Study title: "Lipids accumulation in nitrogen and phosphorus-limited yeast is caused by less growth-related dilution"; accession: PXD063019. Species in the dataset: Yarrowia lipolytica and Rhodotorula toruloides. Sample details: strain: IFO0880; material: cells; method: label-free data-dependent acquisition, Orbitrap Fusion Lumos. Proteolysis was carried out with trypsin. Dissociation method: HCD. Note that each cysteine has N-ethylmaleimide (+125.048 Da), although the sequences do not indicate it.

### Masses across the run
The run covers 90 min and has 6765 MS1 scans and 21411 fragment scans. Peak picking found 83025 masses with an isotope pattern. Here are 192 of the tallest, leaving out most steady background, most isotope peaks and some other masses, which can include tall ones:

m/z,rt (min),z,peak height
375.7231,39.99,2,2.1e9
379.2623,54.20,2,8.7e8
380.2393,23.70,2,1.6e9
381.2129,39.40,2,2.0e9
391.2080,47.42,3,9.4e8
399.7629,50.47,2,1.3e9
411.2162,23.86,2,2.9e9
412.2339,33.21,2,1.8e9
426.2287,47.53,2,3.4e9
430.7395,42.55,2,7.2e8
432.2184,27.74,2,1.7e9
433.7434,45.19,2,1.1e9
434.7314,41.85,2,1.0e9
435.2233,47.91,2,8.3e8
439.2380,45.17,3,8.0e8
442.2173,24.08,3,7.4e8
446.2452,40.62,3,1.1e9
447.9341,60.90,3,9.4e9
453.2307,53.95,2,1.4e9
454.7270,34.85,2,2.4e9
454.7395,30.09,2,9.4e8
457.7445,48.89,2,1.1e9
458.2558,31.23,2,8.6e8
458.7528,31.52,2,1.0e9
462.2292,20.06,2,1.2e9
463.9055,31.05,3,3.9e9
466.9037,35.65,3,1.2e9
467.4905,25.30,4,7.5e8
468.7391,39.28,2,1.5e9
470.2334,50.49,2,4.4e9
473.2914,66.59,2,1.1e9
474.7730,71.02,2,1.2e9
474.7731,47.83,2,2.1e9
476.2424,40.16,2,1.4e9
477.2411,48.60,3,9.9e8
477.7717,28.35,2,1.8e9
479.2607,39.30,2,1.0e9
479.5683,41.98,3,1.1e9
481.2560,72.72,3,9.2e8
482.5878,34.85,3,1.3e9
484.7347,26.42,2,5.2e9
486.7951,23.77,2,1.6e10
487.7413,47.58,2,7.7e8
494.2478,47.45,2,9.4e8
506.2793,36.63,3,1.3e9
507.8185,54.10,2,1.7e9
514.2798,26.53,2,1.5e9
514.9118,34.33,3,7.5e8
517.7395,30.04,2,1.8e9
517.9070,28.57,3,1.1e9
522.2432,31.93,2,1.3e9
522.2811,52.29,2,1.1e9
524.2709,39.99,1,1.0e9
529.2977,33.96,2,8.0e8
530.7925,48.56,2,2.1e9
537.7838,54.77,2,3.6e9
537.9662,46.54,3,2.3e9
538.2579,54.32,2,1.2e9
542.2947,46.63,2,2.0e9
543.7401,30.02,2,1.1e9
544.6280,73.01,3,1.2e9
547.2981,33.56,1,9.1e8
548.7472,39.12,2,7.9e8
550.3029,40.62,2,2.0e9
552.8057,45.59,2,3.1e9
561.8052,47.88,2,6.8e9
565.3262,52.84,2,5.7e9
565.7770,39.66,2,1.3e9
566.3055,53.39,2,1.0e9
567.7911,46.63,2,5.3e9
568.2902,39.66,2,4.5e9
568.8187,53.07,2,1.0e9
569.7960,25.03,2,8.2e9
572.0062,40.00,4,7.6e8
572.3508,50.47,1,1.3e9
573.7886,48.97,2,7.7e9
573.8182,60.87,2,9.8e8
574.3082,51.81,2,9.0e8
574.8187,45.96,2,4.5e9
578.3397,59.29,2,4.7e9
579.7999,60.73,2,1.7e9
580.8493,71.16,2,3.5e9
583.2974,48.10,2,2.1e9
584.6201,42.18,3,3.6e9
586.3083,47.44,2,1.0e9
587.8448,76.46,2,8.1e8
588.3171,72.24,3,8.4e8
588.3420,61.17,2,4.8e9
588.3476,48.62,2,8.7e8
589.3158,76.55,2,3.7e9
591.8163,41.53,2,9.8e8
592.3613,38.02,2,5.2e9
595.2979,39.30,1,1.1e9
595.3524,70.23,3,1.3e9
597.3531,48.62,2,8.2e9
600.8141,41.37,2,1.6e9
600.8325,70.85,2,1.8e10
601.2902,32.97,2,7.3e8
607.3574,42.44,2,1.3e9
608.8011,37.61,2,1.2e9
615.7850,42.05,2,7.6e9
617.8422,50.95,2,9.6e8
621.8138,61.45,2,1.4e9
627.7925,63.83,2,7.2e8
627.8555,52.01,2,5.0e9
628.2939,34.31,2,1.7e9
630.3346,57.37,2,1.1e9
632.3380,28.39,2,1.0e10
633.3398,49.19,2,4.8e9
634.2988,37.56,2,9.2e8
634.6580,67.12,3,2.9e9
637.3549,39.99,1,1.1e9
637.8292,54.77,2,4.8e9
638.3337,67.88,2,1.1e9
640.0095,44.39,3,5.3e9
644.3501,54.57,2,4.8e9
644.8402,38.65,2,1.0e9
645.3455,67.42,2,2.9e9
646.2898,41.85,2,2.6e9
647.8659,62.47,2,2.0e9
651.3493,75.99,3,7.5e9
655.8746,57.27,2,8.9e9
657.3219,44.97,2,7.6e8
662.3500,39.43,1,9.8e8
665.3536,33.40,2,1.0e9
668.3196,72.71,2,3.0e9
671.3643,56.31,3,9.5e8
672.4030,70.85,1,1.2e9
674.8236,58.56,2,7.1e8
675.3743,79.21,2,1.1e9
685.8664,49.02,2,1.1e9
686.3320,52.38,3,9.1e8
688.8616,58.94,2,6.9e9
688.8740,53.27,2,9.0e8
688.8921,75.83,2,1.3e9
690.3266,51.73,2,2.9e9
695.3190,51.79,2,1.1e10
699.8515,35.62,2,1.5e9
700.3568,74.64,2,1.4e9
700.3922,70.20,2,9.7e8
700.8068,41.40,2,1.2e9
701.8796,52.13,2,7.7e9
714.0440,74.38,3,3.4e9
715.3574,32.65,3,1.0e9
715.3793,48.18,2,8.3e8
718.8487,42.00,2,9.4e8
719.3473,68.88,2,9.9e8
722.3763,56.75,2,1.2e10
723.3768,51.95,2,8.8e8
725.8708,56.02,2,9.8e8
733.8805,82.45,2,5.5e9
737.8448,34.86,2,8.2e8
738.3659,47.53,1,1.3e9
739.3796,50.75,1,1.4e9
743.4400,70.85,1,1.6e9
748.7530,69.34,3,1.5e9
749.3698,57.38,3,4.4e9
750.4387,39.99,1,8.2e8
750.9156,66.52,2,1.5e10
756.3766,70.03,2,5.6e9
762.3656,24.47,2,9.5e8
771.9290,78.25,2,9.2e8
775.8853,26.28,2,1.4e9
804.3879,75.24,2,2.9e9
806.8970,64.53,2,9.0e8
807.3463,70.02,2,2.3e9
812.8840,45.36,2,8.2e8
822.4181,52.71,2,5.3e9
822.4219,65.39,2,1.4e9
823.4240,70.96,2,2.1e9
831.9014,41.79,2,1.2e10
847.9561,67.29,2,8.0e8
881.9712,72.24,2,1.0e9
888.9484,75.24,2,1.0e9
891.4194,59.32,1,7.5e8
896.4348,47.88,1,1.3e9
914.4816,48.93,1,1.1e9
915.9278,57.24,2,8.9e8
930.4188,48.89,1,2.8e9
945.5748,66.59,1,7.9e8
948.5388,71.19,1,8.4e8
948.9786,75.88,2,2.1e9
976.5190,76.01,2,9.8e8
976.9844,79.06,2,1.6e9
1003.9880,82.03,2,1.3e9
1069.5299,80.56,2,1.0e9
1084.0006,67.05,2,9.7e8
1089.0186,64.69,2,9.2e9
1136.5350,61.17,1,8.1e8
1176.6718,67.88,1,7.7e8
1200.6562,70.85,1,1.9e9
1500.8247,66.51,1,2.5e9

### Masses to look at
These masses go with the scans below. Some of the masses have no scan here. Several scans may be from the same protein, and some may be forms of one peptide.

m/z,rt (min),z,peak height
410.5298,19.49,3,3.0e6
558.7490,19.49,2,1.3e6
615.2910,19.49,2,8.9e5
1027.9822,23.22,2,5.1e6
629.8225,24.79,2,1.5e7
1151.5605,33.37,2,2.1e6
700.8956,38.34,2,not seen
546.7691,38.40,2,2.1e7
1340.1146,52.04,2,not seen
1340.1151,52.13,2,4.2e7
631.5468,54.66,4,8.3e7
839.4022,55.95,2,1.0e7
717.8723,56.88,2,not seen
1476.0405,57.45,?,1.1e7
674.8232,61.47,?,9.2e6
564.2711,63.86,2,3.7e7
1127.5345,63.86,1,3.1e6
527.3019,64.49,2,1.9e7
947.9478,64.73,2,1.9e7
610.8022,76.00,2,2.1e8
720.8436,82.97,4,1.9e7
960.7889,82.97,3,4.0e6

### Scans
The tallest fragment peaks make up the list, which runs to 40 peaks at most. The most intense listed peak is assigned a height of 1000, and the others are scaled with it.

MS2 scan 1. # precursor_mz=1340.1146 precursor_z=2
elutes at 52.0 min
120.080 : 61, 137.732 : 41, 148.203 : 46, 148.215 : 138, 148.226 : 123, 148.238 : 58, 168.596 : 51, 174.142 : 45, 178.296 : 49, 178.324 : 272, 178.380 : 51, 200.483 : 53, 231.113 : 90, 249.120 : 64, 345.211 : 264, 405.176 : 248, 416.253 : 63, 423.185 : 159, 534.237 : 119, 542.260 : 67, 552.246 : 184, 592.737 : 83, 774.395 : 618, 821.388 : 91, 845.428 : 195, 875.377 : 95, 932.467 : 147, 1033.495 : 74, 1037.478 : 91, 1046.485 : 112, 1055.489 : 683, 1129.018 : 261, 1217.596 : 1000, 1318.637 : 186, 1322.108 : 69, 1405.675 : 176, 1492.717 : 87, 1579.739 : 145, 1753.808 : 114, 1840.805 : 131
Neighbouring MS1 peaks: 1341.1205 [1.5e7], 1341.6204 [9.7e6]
Peak labels: 345.211 (y3 +PTK), 416.253 (y4 +A), 774.395 (y8), 845.428 (y9 +A), 932.467 (y10 +S), 1217.596 (y13 +PST), 1318.637 (y14 +T), 1405.675 (y15 +S), 1492.717 (y16 +S), 1579.739 (y17 +S), 1753.808 (y19 +SS), 1840.805 (y20 +S), 1055.489 (y23 2+ +PTA), 1129.018 (y24 2+ +F), 423.185 (b4), 1046.485 (y23-H2O 2+), 405.176 (b4-H2O), 552.246 (b5-H2O), 821.388 (b8-H2O), 231.113 (int FT-H2O), 249.120 (int FT), 120.080 (Imm-F)
Sequence: SSFTFPTASSSSSSTPSTSAPSSSAPTK
Probability: 0.99
From: BY PROTMAP: gi|472582241|gb|EMS19937.1| RanBP1 domain containing protein [Rhodosporidium toruloides NP11] gi|647399656|emb|CDR44554.1| RHTO0S09e06150g1_1 [Rhodosporidium toruloides] (FGENESH: predicted gene_11.90, A0A0K3CLA5)

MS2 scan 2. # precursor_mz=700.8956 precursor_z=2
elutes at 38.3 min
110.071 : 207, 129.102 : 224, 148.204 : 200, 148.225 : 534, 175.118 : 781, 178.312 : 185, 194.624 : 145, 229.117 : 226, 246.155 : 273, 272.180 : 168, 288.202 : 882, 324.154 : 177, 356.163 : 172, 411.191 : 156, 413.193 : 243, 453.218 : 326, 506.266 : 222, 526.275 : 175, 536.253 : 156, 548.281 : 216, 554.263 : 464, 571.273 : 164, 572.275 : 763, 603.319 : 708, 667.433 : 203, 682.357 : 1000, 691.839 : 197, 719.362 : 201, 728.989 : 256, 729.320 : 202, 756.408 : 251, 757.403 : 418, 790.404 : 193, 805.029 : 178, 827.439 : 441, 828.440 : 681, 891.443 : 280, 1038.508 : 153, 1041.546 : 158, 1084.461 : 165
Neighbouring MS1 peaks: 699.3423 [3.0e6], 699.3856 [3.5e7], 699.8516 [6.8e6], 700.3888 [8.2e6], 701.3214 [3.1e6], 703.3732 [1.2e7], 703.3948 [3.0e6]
Peak labels: no ion series assigned
Sequence: unidentified

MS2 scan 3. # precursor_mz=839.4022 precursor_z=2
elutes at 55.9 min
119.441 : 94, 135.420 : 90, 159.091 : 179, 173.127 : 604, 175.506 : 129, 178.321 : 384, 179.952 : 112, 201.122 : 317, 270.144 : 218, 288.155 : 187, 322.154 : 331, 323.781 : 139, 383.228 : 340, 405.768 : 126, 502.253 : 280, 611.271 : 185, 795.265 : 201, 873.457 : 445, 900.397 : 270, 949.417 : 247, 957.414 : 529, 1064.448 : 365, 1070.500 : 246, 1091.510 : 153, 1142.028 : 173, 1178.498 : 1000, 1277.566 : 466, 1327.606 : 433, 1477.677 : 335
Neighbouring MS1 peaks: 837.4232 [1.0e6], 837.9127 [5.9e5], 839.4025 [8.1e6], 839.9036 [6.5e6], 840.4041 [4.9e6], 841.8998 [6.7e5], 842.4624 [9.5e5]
Peak labels: 949.417 (y8), 1064.448 (y9 +D), 1178.498 (y10 +N), 1277.566 (y11 +V), 1477.677 (y13 +SL), 201.122 (b2 +TV), 288.155 (b3 +S), 270.144 (b3-H2O), 383.228 (b4-H2O), 173.127 (a2)
Sequence: TVSLVNDGEEMQLDK
Probability: 0.90
From: Proteophosphoglycan ppg4 (FGENESH: predicted gene_1.511, A0A0K3C826)

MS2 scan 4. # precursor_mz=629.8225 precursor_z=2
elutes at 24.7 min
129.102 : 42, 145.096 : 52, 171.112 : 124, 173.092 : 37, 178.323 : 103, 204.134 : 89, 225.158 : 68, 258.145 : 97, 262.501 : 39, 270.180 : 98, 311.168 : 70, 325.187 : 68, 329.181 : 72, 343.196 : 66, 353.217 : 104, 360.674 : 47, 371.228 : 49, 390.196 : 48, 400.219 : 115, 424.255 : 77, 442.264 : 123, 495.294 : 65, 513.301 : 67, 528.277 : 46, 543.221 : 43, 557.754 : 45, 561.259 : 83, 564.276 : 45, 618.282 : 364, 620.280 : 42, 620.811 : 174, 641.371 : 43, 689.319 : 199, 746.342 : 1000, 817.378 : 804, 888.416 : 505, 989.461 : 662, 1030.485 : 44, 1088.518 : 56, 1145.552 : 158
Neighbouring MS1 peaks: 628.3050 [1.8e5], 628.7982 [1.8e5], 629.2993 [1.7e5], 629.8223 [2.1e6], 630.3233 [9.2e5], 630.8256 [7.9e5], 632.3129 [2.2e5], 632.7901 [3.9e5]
Peak labels: 204.134 (y2 +GK), 390.196 (y4 +GE), 561.259 (y6 +GN), 618.282 (y7 +G), 689.319 (y8 +A), 746.342 (y9 +G), 817.378 (y10 +A), 888.416 (y11 +A), 989.461 (y12 +T), 1088.518 (y13 +V), 1145.552 (y14 +G), 171.112 (b2 +IG), 270.180 (b3 +V), 371.228 (b4 +T), 442.264 (b5 +A), 513.301 (b6 +A), 129.102 (y1-H2O), 564.276 (y14-H2O 2+), 353.217 (b4-H2O), 424.255 (b5-H2O), 495.294 (b6-H2O), 620.811 (parent-H2O 2+), 145.096 (int TA-CO), 173.092 (int TA), 258.145 (int GVT), 329.181 (int GVTA), 343.196 (int VTAA)
Sequence: IGVTAAGAGGNGEGK
Probability: 0.99
From: Exocyst complex component Sec8 (FGENESH: predicted gene_5.534, A0A0K3CDX6)

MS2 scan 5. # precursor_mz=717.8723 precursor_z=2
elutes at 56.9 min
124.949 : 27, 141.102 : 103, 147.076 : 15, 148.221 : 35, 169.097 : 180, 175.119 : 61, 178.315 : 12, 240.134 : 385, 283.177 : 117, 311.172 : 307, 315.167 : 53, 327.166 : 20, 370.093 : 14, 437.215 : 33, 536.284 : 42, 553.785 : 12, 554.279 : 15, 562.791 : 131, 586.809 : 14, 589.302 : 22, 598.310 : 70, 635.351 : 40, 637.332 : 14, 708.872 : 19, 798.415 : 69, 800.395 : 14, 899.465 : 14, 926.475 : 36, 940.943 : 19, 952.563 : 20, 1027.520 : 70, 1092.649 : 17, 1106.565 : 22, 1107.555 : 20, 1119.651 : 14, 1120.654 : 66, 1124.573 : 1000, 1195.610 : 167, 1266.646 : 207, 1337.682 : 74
Peak labels: 175.119 (y1 +R), 437.215 (y3 +FD), 536.284 (y4 +V), 635.351 (y5 +V), 798.415 (y6 +Y), 926.475 (y7 +Q), 1027.520 (y8 +T), 1124.573 (y9 +P), 562.791 (y9 2+), 1195.610 (y10 +A), 598.310 (y10 2+), 1266.646 (y11 +A), 1337.682 (y12 +A), 169.097 (b2 +PA), 240.134 (b3 +A), 311.172 (b4 +A), 637.332 (b7 +PTQ), 800.395 (b8 +Y), 899.465 (b9 +V), 1106.565 (y9-H2O), 1107.555 (y9-NH3), 553.785 (y9-H2O 2+), 554.279 (y9-NH3 2+), 589.302 (y10-H2O 2+), 141.102 (a2), 283.177 (a4), 708.872 (parent-H2O 2+), 327.166 (int PTQ)
Sequence: PAAAPTQYVVFDR
Probability: 0.99
From: Serine/threonine-protein kinase CBK1 (AAT19DRAFT_9701, A0A2T0A0Q5)

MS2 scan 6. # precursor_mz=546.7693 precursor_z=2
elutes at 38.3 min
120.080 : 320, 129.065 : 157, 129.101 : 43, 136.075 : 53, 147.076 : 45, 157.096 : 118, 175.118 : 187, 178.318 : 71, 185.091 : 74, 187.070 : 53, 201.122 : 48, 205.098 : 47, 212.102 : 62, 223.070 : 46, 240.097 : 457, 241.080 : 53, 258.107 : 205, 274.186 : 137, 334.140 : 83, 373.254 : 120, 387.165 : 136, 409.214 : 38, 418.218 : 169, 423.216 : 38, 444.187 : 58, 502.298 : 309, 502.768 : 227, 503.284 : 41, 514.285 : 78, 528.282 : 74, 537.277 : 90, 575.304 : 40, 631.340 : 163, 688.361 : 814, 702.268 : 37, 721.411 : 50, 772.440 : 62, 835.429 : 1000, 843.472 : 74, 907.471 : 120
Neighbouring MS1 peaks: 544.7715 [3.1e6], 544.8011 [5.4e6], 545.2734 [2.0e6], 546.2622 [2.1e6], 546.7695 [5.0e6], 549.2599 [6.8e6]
Peak labels: 175.118 (y1 +R), 274.186 (y2 +V), 373.254 (y3 +V), 502.298 (y4 +E), 631.340 (y5 +E), 688.361 (y6 +G), 835.429 (y7 +F), 418.218 (y7 2+), 258.107 (b2 +EQ), 409.214 (y7-H2O 2+), 240.097 (b2-H2O), 241.080 (b2-NH3), 387.165 (b3-H2O), 444.187 (b4-H2O), 702.268 (b6-H2O), 187.070 (int GE), 205.098 (int FG), 334.140 (int FGE), 120.080 (Imm-F)
Sequence: EQFGEEVVR
Probability: 0.99
From: BY PROTMAP: gi|472585678|gb|EMS23229.1| GDP-fucose protein O-fucosyltransferase family protein [Rhodosporidium toruloides NP11] gi|647400635|emb|CDR46295.1| RHTO0S12e02520g1_1 [Rhodosporidium torul... (FGENESH: predicted gene_14.161, A0A0K3CQJ8)

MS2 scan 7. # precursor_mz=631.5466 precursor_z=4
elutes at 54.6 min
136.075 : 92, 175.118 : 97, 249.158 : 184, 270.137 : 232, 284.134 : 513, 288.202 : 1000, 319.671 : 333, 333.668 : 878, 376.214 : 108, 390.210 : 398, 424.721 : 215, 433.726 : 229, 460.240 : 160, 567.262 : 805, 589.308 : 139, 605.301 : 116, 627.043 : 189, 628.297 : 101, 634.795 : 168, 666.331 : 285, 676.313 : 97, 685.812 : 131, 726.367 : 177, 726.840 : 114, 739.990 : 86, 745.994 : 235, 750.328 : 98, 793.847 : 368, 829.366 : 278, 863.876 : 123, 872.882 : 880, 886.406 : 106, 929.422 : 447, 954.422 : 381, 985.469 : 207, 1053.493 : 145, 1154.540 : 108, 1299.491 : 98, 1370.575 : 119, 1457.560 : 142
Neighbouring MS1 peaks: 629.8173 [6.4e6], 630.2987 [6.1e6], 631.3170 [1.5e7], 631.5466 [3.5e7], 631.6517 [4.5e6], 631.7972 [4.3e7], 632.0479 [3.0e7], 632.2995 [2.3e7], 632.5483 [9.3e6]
Peak labels: 175.118 (y1 +R), 288.202 (y2 +I), 589.308 (y4 +WD), 726.367 (y5 +H), 954.422 (y6 +C), 1053.493 (y7 +V), 1154.540 (y8 +T), 628.297 (y9 2+ +T), 685.812 (y10 2+ +D), 750.328 (y11 2+ +E), 793.847 (y12 2+ +S), 829.366 (y13 2+ +A), 872.882 (y14 2+ +S), 929.422 (y15 2+ +L), 567.262 (b5), 284.134 (b5 2+), 666.331 (b6 +V), 333.668 (b6 2+), 390.210 (b7 2+ +L), 433.726 (b8 2+ +S), 634.795 (b12 2+), 745.994 (b19 3+), 863.876 (y14-H2O 2+), 424.721 (b8-H2O 2+), 460.240 (b9-H2O 2+), 676.313 (b13-H2O 2+), 726.840 (b14-H2O 2+), 627.043 (parent-H2O 4+)
Sequence: SREGHVLSASEDTTVCHWDIR
Probability: 0.99
From: RHTO0S03e11672g1_1 (RHTO0S_03e11672g, A0A061AM70)

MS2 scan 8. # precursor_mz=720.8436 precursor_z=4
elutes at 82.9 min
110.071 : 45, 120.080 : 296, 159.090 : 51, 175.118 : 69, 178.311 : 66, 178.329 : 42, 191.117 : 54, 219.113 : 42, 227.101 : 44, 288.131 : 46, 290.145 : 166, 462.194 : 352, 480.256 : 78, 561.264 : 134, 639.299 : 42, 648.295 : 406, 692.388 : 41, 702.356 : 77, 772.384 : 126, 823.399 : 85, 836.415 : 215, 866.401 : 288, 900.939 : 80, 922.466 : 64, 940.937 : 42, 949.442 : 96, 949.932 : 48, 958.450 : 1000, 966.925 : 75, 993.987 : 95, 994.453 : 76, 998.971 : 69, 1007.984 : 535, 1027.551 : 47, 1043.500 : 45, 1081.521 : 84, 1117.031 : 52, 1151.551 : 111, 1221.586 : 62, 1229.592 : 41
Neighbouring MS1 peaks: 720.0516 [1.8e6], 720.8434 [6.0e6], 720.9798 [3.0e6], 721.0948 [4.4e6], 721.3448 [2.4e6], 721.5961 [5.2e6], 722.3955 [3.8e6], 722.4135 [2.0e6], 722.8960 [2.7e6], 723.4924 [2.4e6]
Peak labels: 175.118 (y1 +R), 290.145 (y2 +D), 462.194 (y4 +GD), 561.264 (y5 +V), 648.295 (y6 +S), 866.401 (y8 +FA), 480.256 (b5), 823.399 (b8 +VED), 922.466 (b9 +V), 772.384 (b14 2+), 836.415 (b15 2+ +Q), 900.939 (b16 2+ +E), 958.450 (b17 2+ +D), 639.299 (b17 3+), 1007.984 (b18 2+ +V), 1081.521 (b19 2+ +F), 1117.031 (b20 2+ +A), 949.442 (b17-H2O 2+), 949.932 (b17-NH3 2+), 998.971 (b18-H2O 2+), 1151.551 (b21-H2O 2+), 1229.592 (b23-H2O 2+), 191.117 (int FA-CO), 219.113 (int FA), 110.071 (Imm-H), 120.080 (Imm-F), 159.090 (Imm-W)
Sequence: GHTAIVEDVAWHNLQEDVFASVGDDR
Probability: 0.99
From: RHTO0S03e11672g1_1 (RHTO0S_03e11672g, A0A061AM70)

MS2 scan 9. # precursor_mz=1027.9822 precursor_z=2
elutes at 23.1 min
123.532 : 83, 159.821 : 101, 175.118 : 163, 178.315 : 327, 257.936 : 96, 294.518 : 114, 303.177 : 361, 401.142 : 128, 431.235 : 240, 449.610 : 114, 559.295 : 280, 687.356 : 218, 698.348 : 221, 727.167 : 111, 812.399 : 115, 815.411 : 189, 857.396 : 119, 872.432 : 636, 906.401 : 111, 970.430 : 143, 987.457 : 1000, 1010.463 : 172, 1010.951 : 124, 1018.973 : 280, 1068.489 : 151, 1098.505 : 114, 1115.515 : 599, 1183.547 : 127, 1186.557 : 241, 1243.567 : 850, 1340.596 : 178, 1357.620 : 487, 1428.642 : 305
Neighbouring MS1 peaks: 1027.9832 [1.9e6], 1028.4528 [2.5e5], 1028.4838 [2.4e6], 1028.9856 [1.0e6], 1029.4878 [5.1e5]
Peak labels: 175.118 (y1 +R), 303.177 (y3 +GA), 431.235 (y4 +Q), 559.295 (y5 +Q), 687.356 (y6 +Q), 815.411 (y7 +Q), 872.432 (y8 +G), 987.457 (y9 +N(+0.98)), 1115.515 (y10 +Q), 1186.557 (y11 +A), 1243.567 (y12 +G), 1357.620 (y13 +N), 1428.642 (y14 +A), 857.396 (y18 2+), 698.348 (b8), 812.399 (b9 +N), 1068.489 (b12 +GAQ), 1183.547 (b13 +N(+0.98)), 970.430 (y9-NH3), 1098.505 (y10-NH3), 1340.596 (y13-NH3), 1018.973 (parent-H2O 2+)
Sequence: LLDGGGNANGAQN(+0.98)GQQQQGAR
Probability: 0.99
From: Serine/threonine-protein kinase CBK1 (AAT19DRAFT_9701, A0A2T0A0Q5)

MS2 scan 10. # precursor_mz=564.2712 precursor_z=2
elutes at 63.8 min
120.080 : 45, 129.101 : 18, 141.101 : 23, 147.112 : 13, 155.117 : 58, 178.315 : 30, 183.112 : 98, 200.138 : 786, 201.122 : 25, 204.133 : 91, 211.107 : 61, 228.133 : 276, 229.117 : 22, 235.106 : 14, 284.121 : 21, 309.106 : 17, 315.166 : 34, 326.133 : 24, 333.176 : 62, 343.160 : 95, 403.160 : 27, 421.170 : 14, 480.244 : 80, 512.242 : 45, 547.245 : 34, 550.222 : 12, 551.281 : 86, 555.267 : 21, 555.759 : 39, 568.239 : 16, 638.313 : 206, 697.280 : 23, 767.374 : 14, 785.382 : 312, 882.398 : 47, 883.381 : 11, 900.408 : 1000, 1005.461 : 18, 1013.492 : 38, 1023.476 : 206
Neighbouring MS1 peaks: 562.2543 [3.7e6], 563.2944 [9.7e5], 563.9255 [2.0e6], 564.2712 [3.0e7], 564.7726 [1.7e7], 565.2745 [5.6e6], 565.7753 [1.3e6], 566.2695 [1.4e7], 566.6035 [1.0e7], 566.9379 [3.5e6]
Peak labels: 147.112 (y1 +K), 204.133 (y2 +G), 333.176 (y3 +E), 480.244 (y4 +F), 551.281 (y5 +A), 638.313 (y6 +S), 785.382 (y7 +F), 900.408 (y8 +D), 1013.492 (y9 +L), 228.133 (b2 +NL), 343.160 (b3 +D), 129.101 (y1-H2O), 767.374 (y7-H2O), 882.398 (y8-H2O), 883.381 (y8-NH3), 211.107 (b2-NH3), 326.133 (b3-NH3), 200.138 (a2), 315.166 (a3), 555.267 (parent-H2O 2+), 555.759 (parent-NH3 2+), 201.122 (int LD-CO), 229.117 (int LD), 235.106 (int FS), 421.170 (int DFSA), 120.080 (Imm-F)
Sequence: NLDFSAFEGK
Probability: 0.99
From: BY PROTMAP: gi|472585678|gb|EMS23229.1| GDP-fucose protein O-fucosyltransferase family protein [Rhodosporidium toruloides NP11] gi|647400635|emb|CDR46295.1| RHTO0S12e02520g1_1 [Rhodosporidium torul... (FGENESH: predicted gene_14.161, A0A0K3CQJ8)

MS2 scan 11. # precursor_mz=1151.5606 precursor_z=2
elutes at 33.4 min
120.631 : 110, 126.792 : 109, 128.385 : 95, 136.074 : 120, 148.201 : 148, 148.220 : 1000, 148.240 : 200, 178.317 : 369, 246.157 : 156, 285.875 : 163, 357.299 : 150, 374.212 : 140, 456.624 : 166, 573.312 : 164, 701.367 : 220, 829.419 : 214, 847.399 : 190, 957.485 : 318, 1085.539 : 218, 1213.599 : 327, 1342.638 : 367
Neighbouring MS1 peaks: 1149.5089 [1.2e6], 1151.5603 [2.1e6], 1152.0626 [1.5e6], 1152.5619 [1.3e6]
Peak labels: 246.157 (y2 +AR), 374.212 (y3 +Q), 573.312 (y5 +AQ), 701.367 (y6 +Q), 829.419 (y7 +Q), 957.485 (y8 +Q), 1085.539 (y9 +Q), 1213.599 (y10 +Q), 1342.638 (y11 +Q(+0.98)), 847.399 (b7), 136.074 (Imm-Y)
Sequence: VAYEQQQLQ(+0.98)QQQQQAQQAR
Probability: 0.85
From: Serine/threonine-protein kinase CBK1 (AAT19DRAFT_9701, A0A2T0A0Q5)

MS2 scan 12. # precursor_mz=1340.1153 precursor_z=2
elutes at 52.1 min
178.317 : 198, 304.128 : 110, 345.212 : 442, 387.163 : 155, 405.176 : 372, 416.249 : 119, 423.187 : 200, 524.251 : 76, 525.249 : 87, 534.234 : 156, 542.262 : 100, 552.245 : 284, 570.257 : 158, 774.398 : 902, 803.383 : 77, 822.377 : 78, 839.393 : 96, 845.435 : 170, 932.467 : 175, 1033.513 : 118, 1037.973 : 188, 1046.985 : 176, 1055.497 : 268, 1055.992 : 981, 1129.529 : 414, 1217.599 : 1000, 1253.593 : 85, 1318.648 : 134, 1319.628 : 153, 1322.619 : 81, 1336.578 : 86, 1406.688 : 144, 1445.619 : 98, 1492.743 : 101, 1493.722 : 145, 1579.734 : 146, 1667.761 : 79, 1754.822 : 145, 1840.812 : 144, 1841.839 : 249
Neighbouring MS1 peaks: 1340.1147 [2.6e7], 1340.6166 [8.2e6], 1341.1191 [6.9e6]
Same precursor as scan 1 and at about the same time. Recurring here: scan 1's y4, y8, y9, y10, y13, y14, y17 and y23 2+.
Peak labels: 345.212 (y3 +PTK), 416.249 (y4 +A), 774.398 (y8), 845.435 (y9 +A), 932.467 (y10 +S), 1033.513 (y11 +T), 1217.599 (y13 +PS), 1318.648 (y14 +T), 1579.734 (y17 +SSS), 1055.497 (y23 2+), 423.187 (b4), 570.257 (b5 +F), 839.393 (b8 +PTA), 1046.985 (y23-NH3 2+), 304.128 (b3-H2O), 405.176 (b4-H2O), 552.245 (b5-H2O), 542.262 (a5)
Sequence: SSFTFPTASSSSSSTPSTSAPSSSAPTK
Probability: 0.90
From: BY PROTMAP: gi|472582241|gb|EMS19937.1| RanBP1 domain containing protein [Rhodosporidium toruloides NP11] gi|647399656|emb|CDR44554.1| RHTO0S09e06150g1_1 [Rhodosporidium toruloides] (FGENESH: predicted gene_11.90, A0A0K3CLA5)

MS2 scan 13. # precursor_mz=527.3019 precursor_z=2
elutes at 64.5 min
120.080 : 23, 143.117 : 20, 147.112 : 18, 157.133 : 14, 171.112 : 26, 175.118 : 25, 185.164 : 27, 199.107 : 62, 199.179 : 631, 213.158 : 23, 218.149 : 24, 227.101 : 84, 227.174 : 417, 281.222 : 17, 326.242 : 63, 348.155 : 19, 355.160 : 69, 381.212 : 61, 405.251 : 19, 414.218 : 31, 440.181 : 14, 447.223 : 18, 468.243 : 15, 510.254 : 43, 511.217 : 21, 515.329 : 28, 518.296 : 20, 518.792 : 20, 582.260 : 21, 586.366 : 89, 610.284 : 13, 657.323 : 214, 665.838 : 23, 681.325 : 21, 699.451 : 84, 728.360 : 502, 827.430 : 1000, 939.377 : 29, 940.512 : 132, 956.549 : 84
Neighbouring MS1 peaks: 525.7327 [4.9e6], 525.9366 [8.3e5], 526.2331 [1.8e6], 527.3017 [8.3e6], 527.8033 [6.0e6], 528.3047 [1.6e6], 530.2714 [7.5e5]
Peak labels: 147.112 (y1 +K), 218.149 (y2 +A), 381.212 (y3 +Y), 510.254 (y4 +E), 657.323 (y5 +F), 728.360 (y6 +A), 827.430 (y7 +V), 414.218 (y7 2+), 940.512 (y8 +L), 227.174 (b2 +LL), 326.242 (b3 +V), 199.179 (a2), 518.296 (parent-H2O 2+), 518.792 (parent-NH3 2+), 143.117 (int VA-CO), 171.112 (int VA), 185.164 (int LV-CO), 213.158 (int LV), 348.155 (int AFE), 440.181 (int FEY), 447.223 (int VAFE), 511.217 (int AFEY), 120.080 (Imm-F)
Sequence: LLVAFEYAK
Probability: 0.99
From: CPSF A subunit region-domain containing protein (FGENESH: predicted gene_6.2, A0A0K3CBU2)

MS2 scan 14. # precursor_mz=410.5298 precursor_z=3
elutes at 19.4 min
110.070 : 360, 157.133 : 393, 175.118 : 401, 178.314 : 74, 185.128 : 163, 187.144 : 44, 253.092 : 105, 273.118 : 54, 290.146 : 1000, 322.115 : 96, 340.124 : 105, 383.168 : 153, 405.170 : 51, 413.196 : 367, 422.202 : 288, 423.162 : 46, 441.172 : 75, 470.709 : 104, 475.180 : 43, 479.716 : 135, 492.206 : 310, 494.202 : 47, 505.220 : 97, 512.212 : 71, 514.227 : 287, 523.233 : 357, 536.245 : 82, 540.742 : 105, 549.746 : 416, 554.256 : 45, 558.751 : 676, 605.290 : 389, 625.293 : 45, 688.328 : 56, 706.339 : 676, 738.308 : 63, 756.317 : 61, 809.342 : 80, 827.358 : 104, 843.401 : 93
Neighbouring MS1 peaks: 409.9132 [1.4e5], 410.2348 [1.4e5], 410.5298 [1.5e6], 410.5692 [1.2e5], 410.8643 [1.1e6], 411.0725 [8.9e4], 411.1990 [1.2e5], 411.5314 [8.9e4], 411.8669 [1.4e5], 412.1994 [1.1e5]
Peak labels: 175.118 (y1 +R), 290.146 (y2 +D), 405.170 (y3 +D), 492.206 (y4 +S), 605.290 (y5 +L), 706.339 (y6 +T), 843.401 (y7 +H), 422.202 (y7 2+), 479.716 (y8 2+ +D), 523.233 (y9 2+ +S), 558.751 (y10 2+ +A), 185.128 (b2 +LA), 625.293 (b6), 273.118 (y2-NH3), 475.180 (y4-NH3), 688.328 (y6-H2O), 413.196 (y7-H2O 2+), 470.709 (y8-H2O 2+), 514.227 (y9-H2O 2+), 549.746 (y10-H2O 2+), 157.133 (a2), 253.092 (int DH), 322.115 (int SDH-H2O), 340.124 (int SDH), 441.172 (int SDHT), 110.070 (Imm-H)
Sequence: LASDHTLSDDR
Probability: 0.99
From: Serine/threonine-protein kinase CBK1 (AAT19DRAFT_9701, A0A2T0A0Q5)

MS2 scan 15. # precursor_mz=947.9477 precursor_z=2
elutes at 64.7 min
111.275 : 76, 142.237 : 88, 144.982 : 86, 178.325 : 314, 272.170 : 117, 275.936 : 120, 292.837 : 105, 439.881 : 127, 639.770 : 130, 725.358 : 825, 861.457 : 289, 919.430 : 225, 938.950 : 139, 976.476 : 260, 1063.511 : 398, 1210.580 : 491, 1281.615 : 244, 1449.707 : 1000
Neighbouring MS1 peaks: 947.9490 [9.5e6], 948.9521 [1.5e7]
Peak labels: 861.457 (y9), 976.476 (y10 +N(+0.98)), 1063.511 (y11 +S), 1210.580 (y12 +F), 1281.615 (y13 +A), 1449.707 (y15 +PA), 725.358 (y15 2+), 938.950 (parent-H2O 2+)
Sequence: SAEGTPAAFSN(+0.98)GFSGPLGAR
Probability: 0.90
From: Exocyst complex component Sec8 (FGENESH: predicted gene_5.534, A0A0K3CDX6)

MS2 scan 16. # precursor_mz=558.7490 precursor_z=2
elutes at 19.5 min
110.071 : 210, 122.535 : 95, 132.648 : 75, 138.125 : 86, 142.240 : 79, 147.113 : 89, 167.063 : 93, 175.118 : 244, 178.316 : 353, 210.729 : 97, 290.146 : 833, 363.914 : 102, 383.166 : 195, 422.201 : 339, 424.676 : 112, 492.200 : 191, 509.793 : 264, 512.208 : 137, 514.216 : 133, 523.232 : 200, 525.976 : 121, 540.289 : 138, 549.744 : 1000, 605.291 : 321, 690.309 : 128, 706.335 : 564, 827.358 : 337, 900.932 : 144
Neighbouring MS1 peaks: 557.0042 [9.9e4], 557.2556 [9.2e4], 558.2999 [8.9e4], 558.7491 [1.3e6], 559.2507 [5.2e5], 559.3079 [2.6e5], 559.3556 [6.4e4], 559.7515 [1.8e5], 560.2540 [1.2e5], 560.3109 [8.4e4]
Against scan 14, the neutral mass is about 113.08 Da lighter. The two peak together, so the shorter may have broken off the longer in the ion source. The peaks in common include that scan's y1, y2, y4, y5, y6, y7 2+ and y9 2+. Moved by the same mass: that scan's b6 to 512.208 (b5 here).
Peak labels: 175.118 (y1 +R), 290.146 (y2 +D), 492.200 (y4 +SD), 605.291 (y5 +L), 706.335 (y6 +T), 422.201 (y7 2+ +H), 523.232 (y9 2+ +SD), 512.208 (b5), 827.358 (b8 +LSD), 514.216 (y9-H2O 2+), 549.744 (parent-H2O 2+), 110.071 (Imm-H)
Sequence: ASDHTLSDDR
Probability: 0.99
From: Serine/threonine-protein kinase CBK1 (AAT19DRAFT_9701, A0A2T0A0Q5)

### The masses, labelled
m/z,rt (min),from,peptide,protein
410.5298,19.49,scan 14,LASDHTLSDDR,Serine/threonine-protein kinase CBK1 (A0A2T0A0Q5)
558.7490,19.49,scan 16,ASDHTLSDDR,Serine/threonine-protein kinase CBK1 (A0A2T0A0Q5)
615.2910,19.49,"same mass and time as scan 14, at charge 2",LASDHTLSDDR,Serine/threonine-protein kinase CBK1 (A0A2T0A0Q5)
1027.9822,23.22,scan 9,LLDGGGNANGAQN(+0.98)GQQQQGAR,Serine/threonine-protein kinase CBK1 (A0A2T0A0Q5)
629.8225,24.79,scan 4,IGVTAAGAGGNGEGK,Exocyst complex component Sec8 (A0A0K3CDX6)
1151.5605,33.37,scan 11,VAYEQQQLQ(+0.98)QQQQQAQQAR,Serine/threonine-protein kinase CBK1 (A0A2T0A0Q5)
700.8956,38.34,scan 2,unknown,-
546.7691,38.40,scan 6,EQFGEEVVR,BY PROTMAP: gi|472585678|gb|EMS23229.1| GDP-fucose protein O-fucosyltransferase family protein [Rhodosporidium toruloides NP11] gi|647400635|emb|CDR46295.1| RHTO0S12e02520g1_1 [Rhodosporidium torul... (A0A0K3CQJ8)
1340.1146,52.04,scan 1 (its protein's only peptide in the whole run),SSFTFPTASSSSSSTPSTSAPSSSAPTK,BY PROTMAP: gi|472582241|gb|EMS19937.1| RanBP1 domain containing protein [Rhodosporidium toruloides NP11] gi|647399656|emb|CDR44554.1| RHTO0S09e06150g1_1 [Rhodosporidium toruloides] (A0A0K3CLA5) (rests on one peptide)
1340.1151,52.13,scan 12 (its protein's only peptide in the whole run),SSFTFPTASSSSSSTPSTSAPSSSAPTK,BY PROTMAP: gi|472582241|gb|EMS19937.1| RanBP1 domain containing protein [Rhodosporidium toruloides NP11] gi|647399656|emb|CDR44554.1| RHTO0S09e06150g1_1 [Rhodosporidium toruloides] (A0A0K3CLA5) (rests on one peptide)
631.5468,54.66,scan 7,SREGHVLSASEDTTVCHWDIR,RHTO0S03e11672g1_1 (A0A061AM70)
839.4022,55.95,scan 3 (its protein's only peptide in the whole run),TVSLVNDGEEMQLDK,Proteophosphoglycan ppg4 (A0A0K3C826) (rests on one peptide)
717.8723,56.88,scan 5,PAAAPTQYVVFDR,Serine/threonine-protein kinase CBK1 (A0A2T0A0Q5)
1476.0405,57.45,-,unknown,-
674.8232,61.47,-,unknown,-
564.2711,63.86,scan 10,NLDFSAFEGK,BY PROTMAP: gi|472585678|gb|EMS23229.1| GDP-fucose protein O-fucosyltransferase family protein [Rhodosporidium toruloides NP11] gi|647400635|emb|CDR46295.1| RHTO0S12e02520g1_1 [Rhodosporidium torul... (A0A0K3CQJ8)
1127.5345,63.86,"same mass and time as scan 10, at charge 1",NLDFSAFEGK,BY PROTMAP: gi|472585678|gb|EMS23229.1| GDP-fucose protein O-fucosyltransferase family protein [Rhodosporidium toruloides NP11] gi|647400635|emb|CDR46295.1| RHTO0S12e02520g1_1 [Rhodosporidium torul... (A0A0K3CQJ8)
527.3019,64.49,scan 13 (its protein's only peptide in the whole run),LLVAFEYAK,CPSF A subunit region-domain containing protein (A0A0K3CBU2) (rests on one peptide)
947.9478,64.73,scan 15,SAEGTPAAFSN(+0.98)GFSGPLGAR,Exocyst complex component Sec8 (A0A0K3CDX6)
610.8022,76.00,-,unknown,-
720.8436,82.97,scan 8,GHTAIVEDVAWHNLQEDVFASVGDDR,RHTO0S03e11672g1_1 (A0A061AM70)
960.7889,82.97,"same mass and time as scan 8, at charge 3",GHTAIVEDVAWHNLQEDVFASVGDDR,RHTO0S03e11672g1_1 (A0A061AM70)

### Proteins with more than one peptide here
- Scans 4 and 15: 2 peptides of Exocyst complex component Sec8 (FGENESH: predicted gene_5.534, A0A0K3CDX6). These scans cover residues 83-97 and 1176-1195 of its 1472 residues.
- Scans 5, 9, 11, 14 and 16: 5 peptides of Serine/threonine-protein kinase CBK1 (AAT19DRAFT_9701, A0A2T0A0Q5). These scans cover residues 54-72, 81-93, 137-147 and 335-355 of its 559 residues.
- Scans 6 and 10: 2 peptides of BY PROTMAP: gi|472585678|gb|EMS23229.1| GDP-fucose protein O-fucosyltransferase family protein [Rhodosporidium toruloides NP11] gi|647400635|emb|CDR46295.1| RHTO0S12e02520g1_1 [Rhodosporidium torul... (FGENESH: predicted gene_14.161, A0A0K3CQJ8). These scans cover residues 353-362 and 378-386 of its 675 residues.
- Scans 7 and 8: 2 peptides of RHTO0S03e11672g1_1 (RHTO0S_03e11672g, A0A061AM70). These scans cover residues 188-208 and 225-250 of its 422 residues.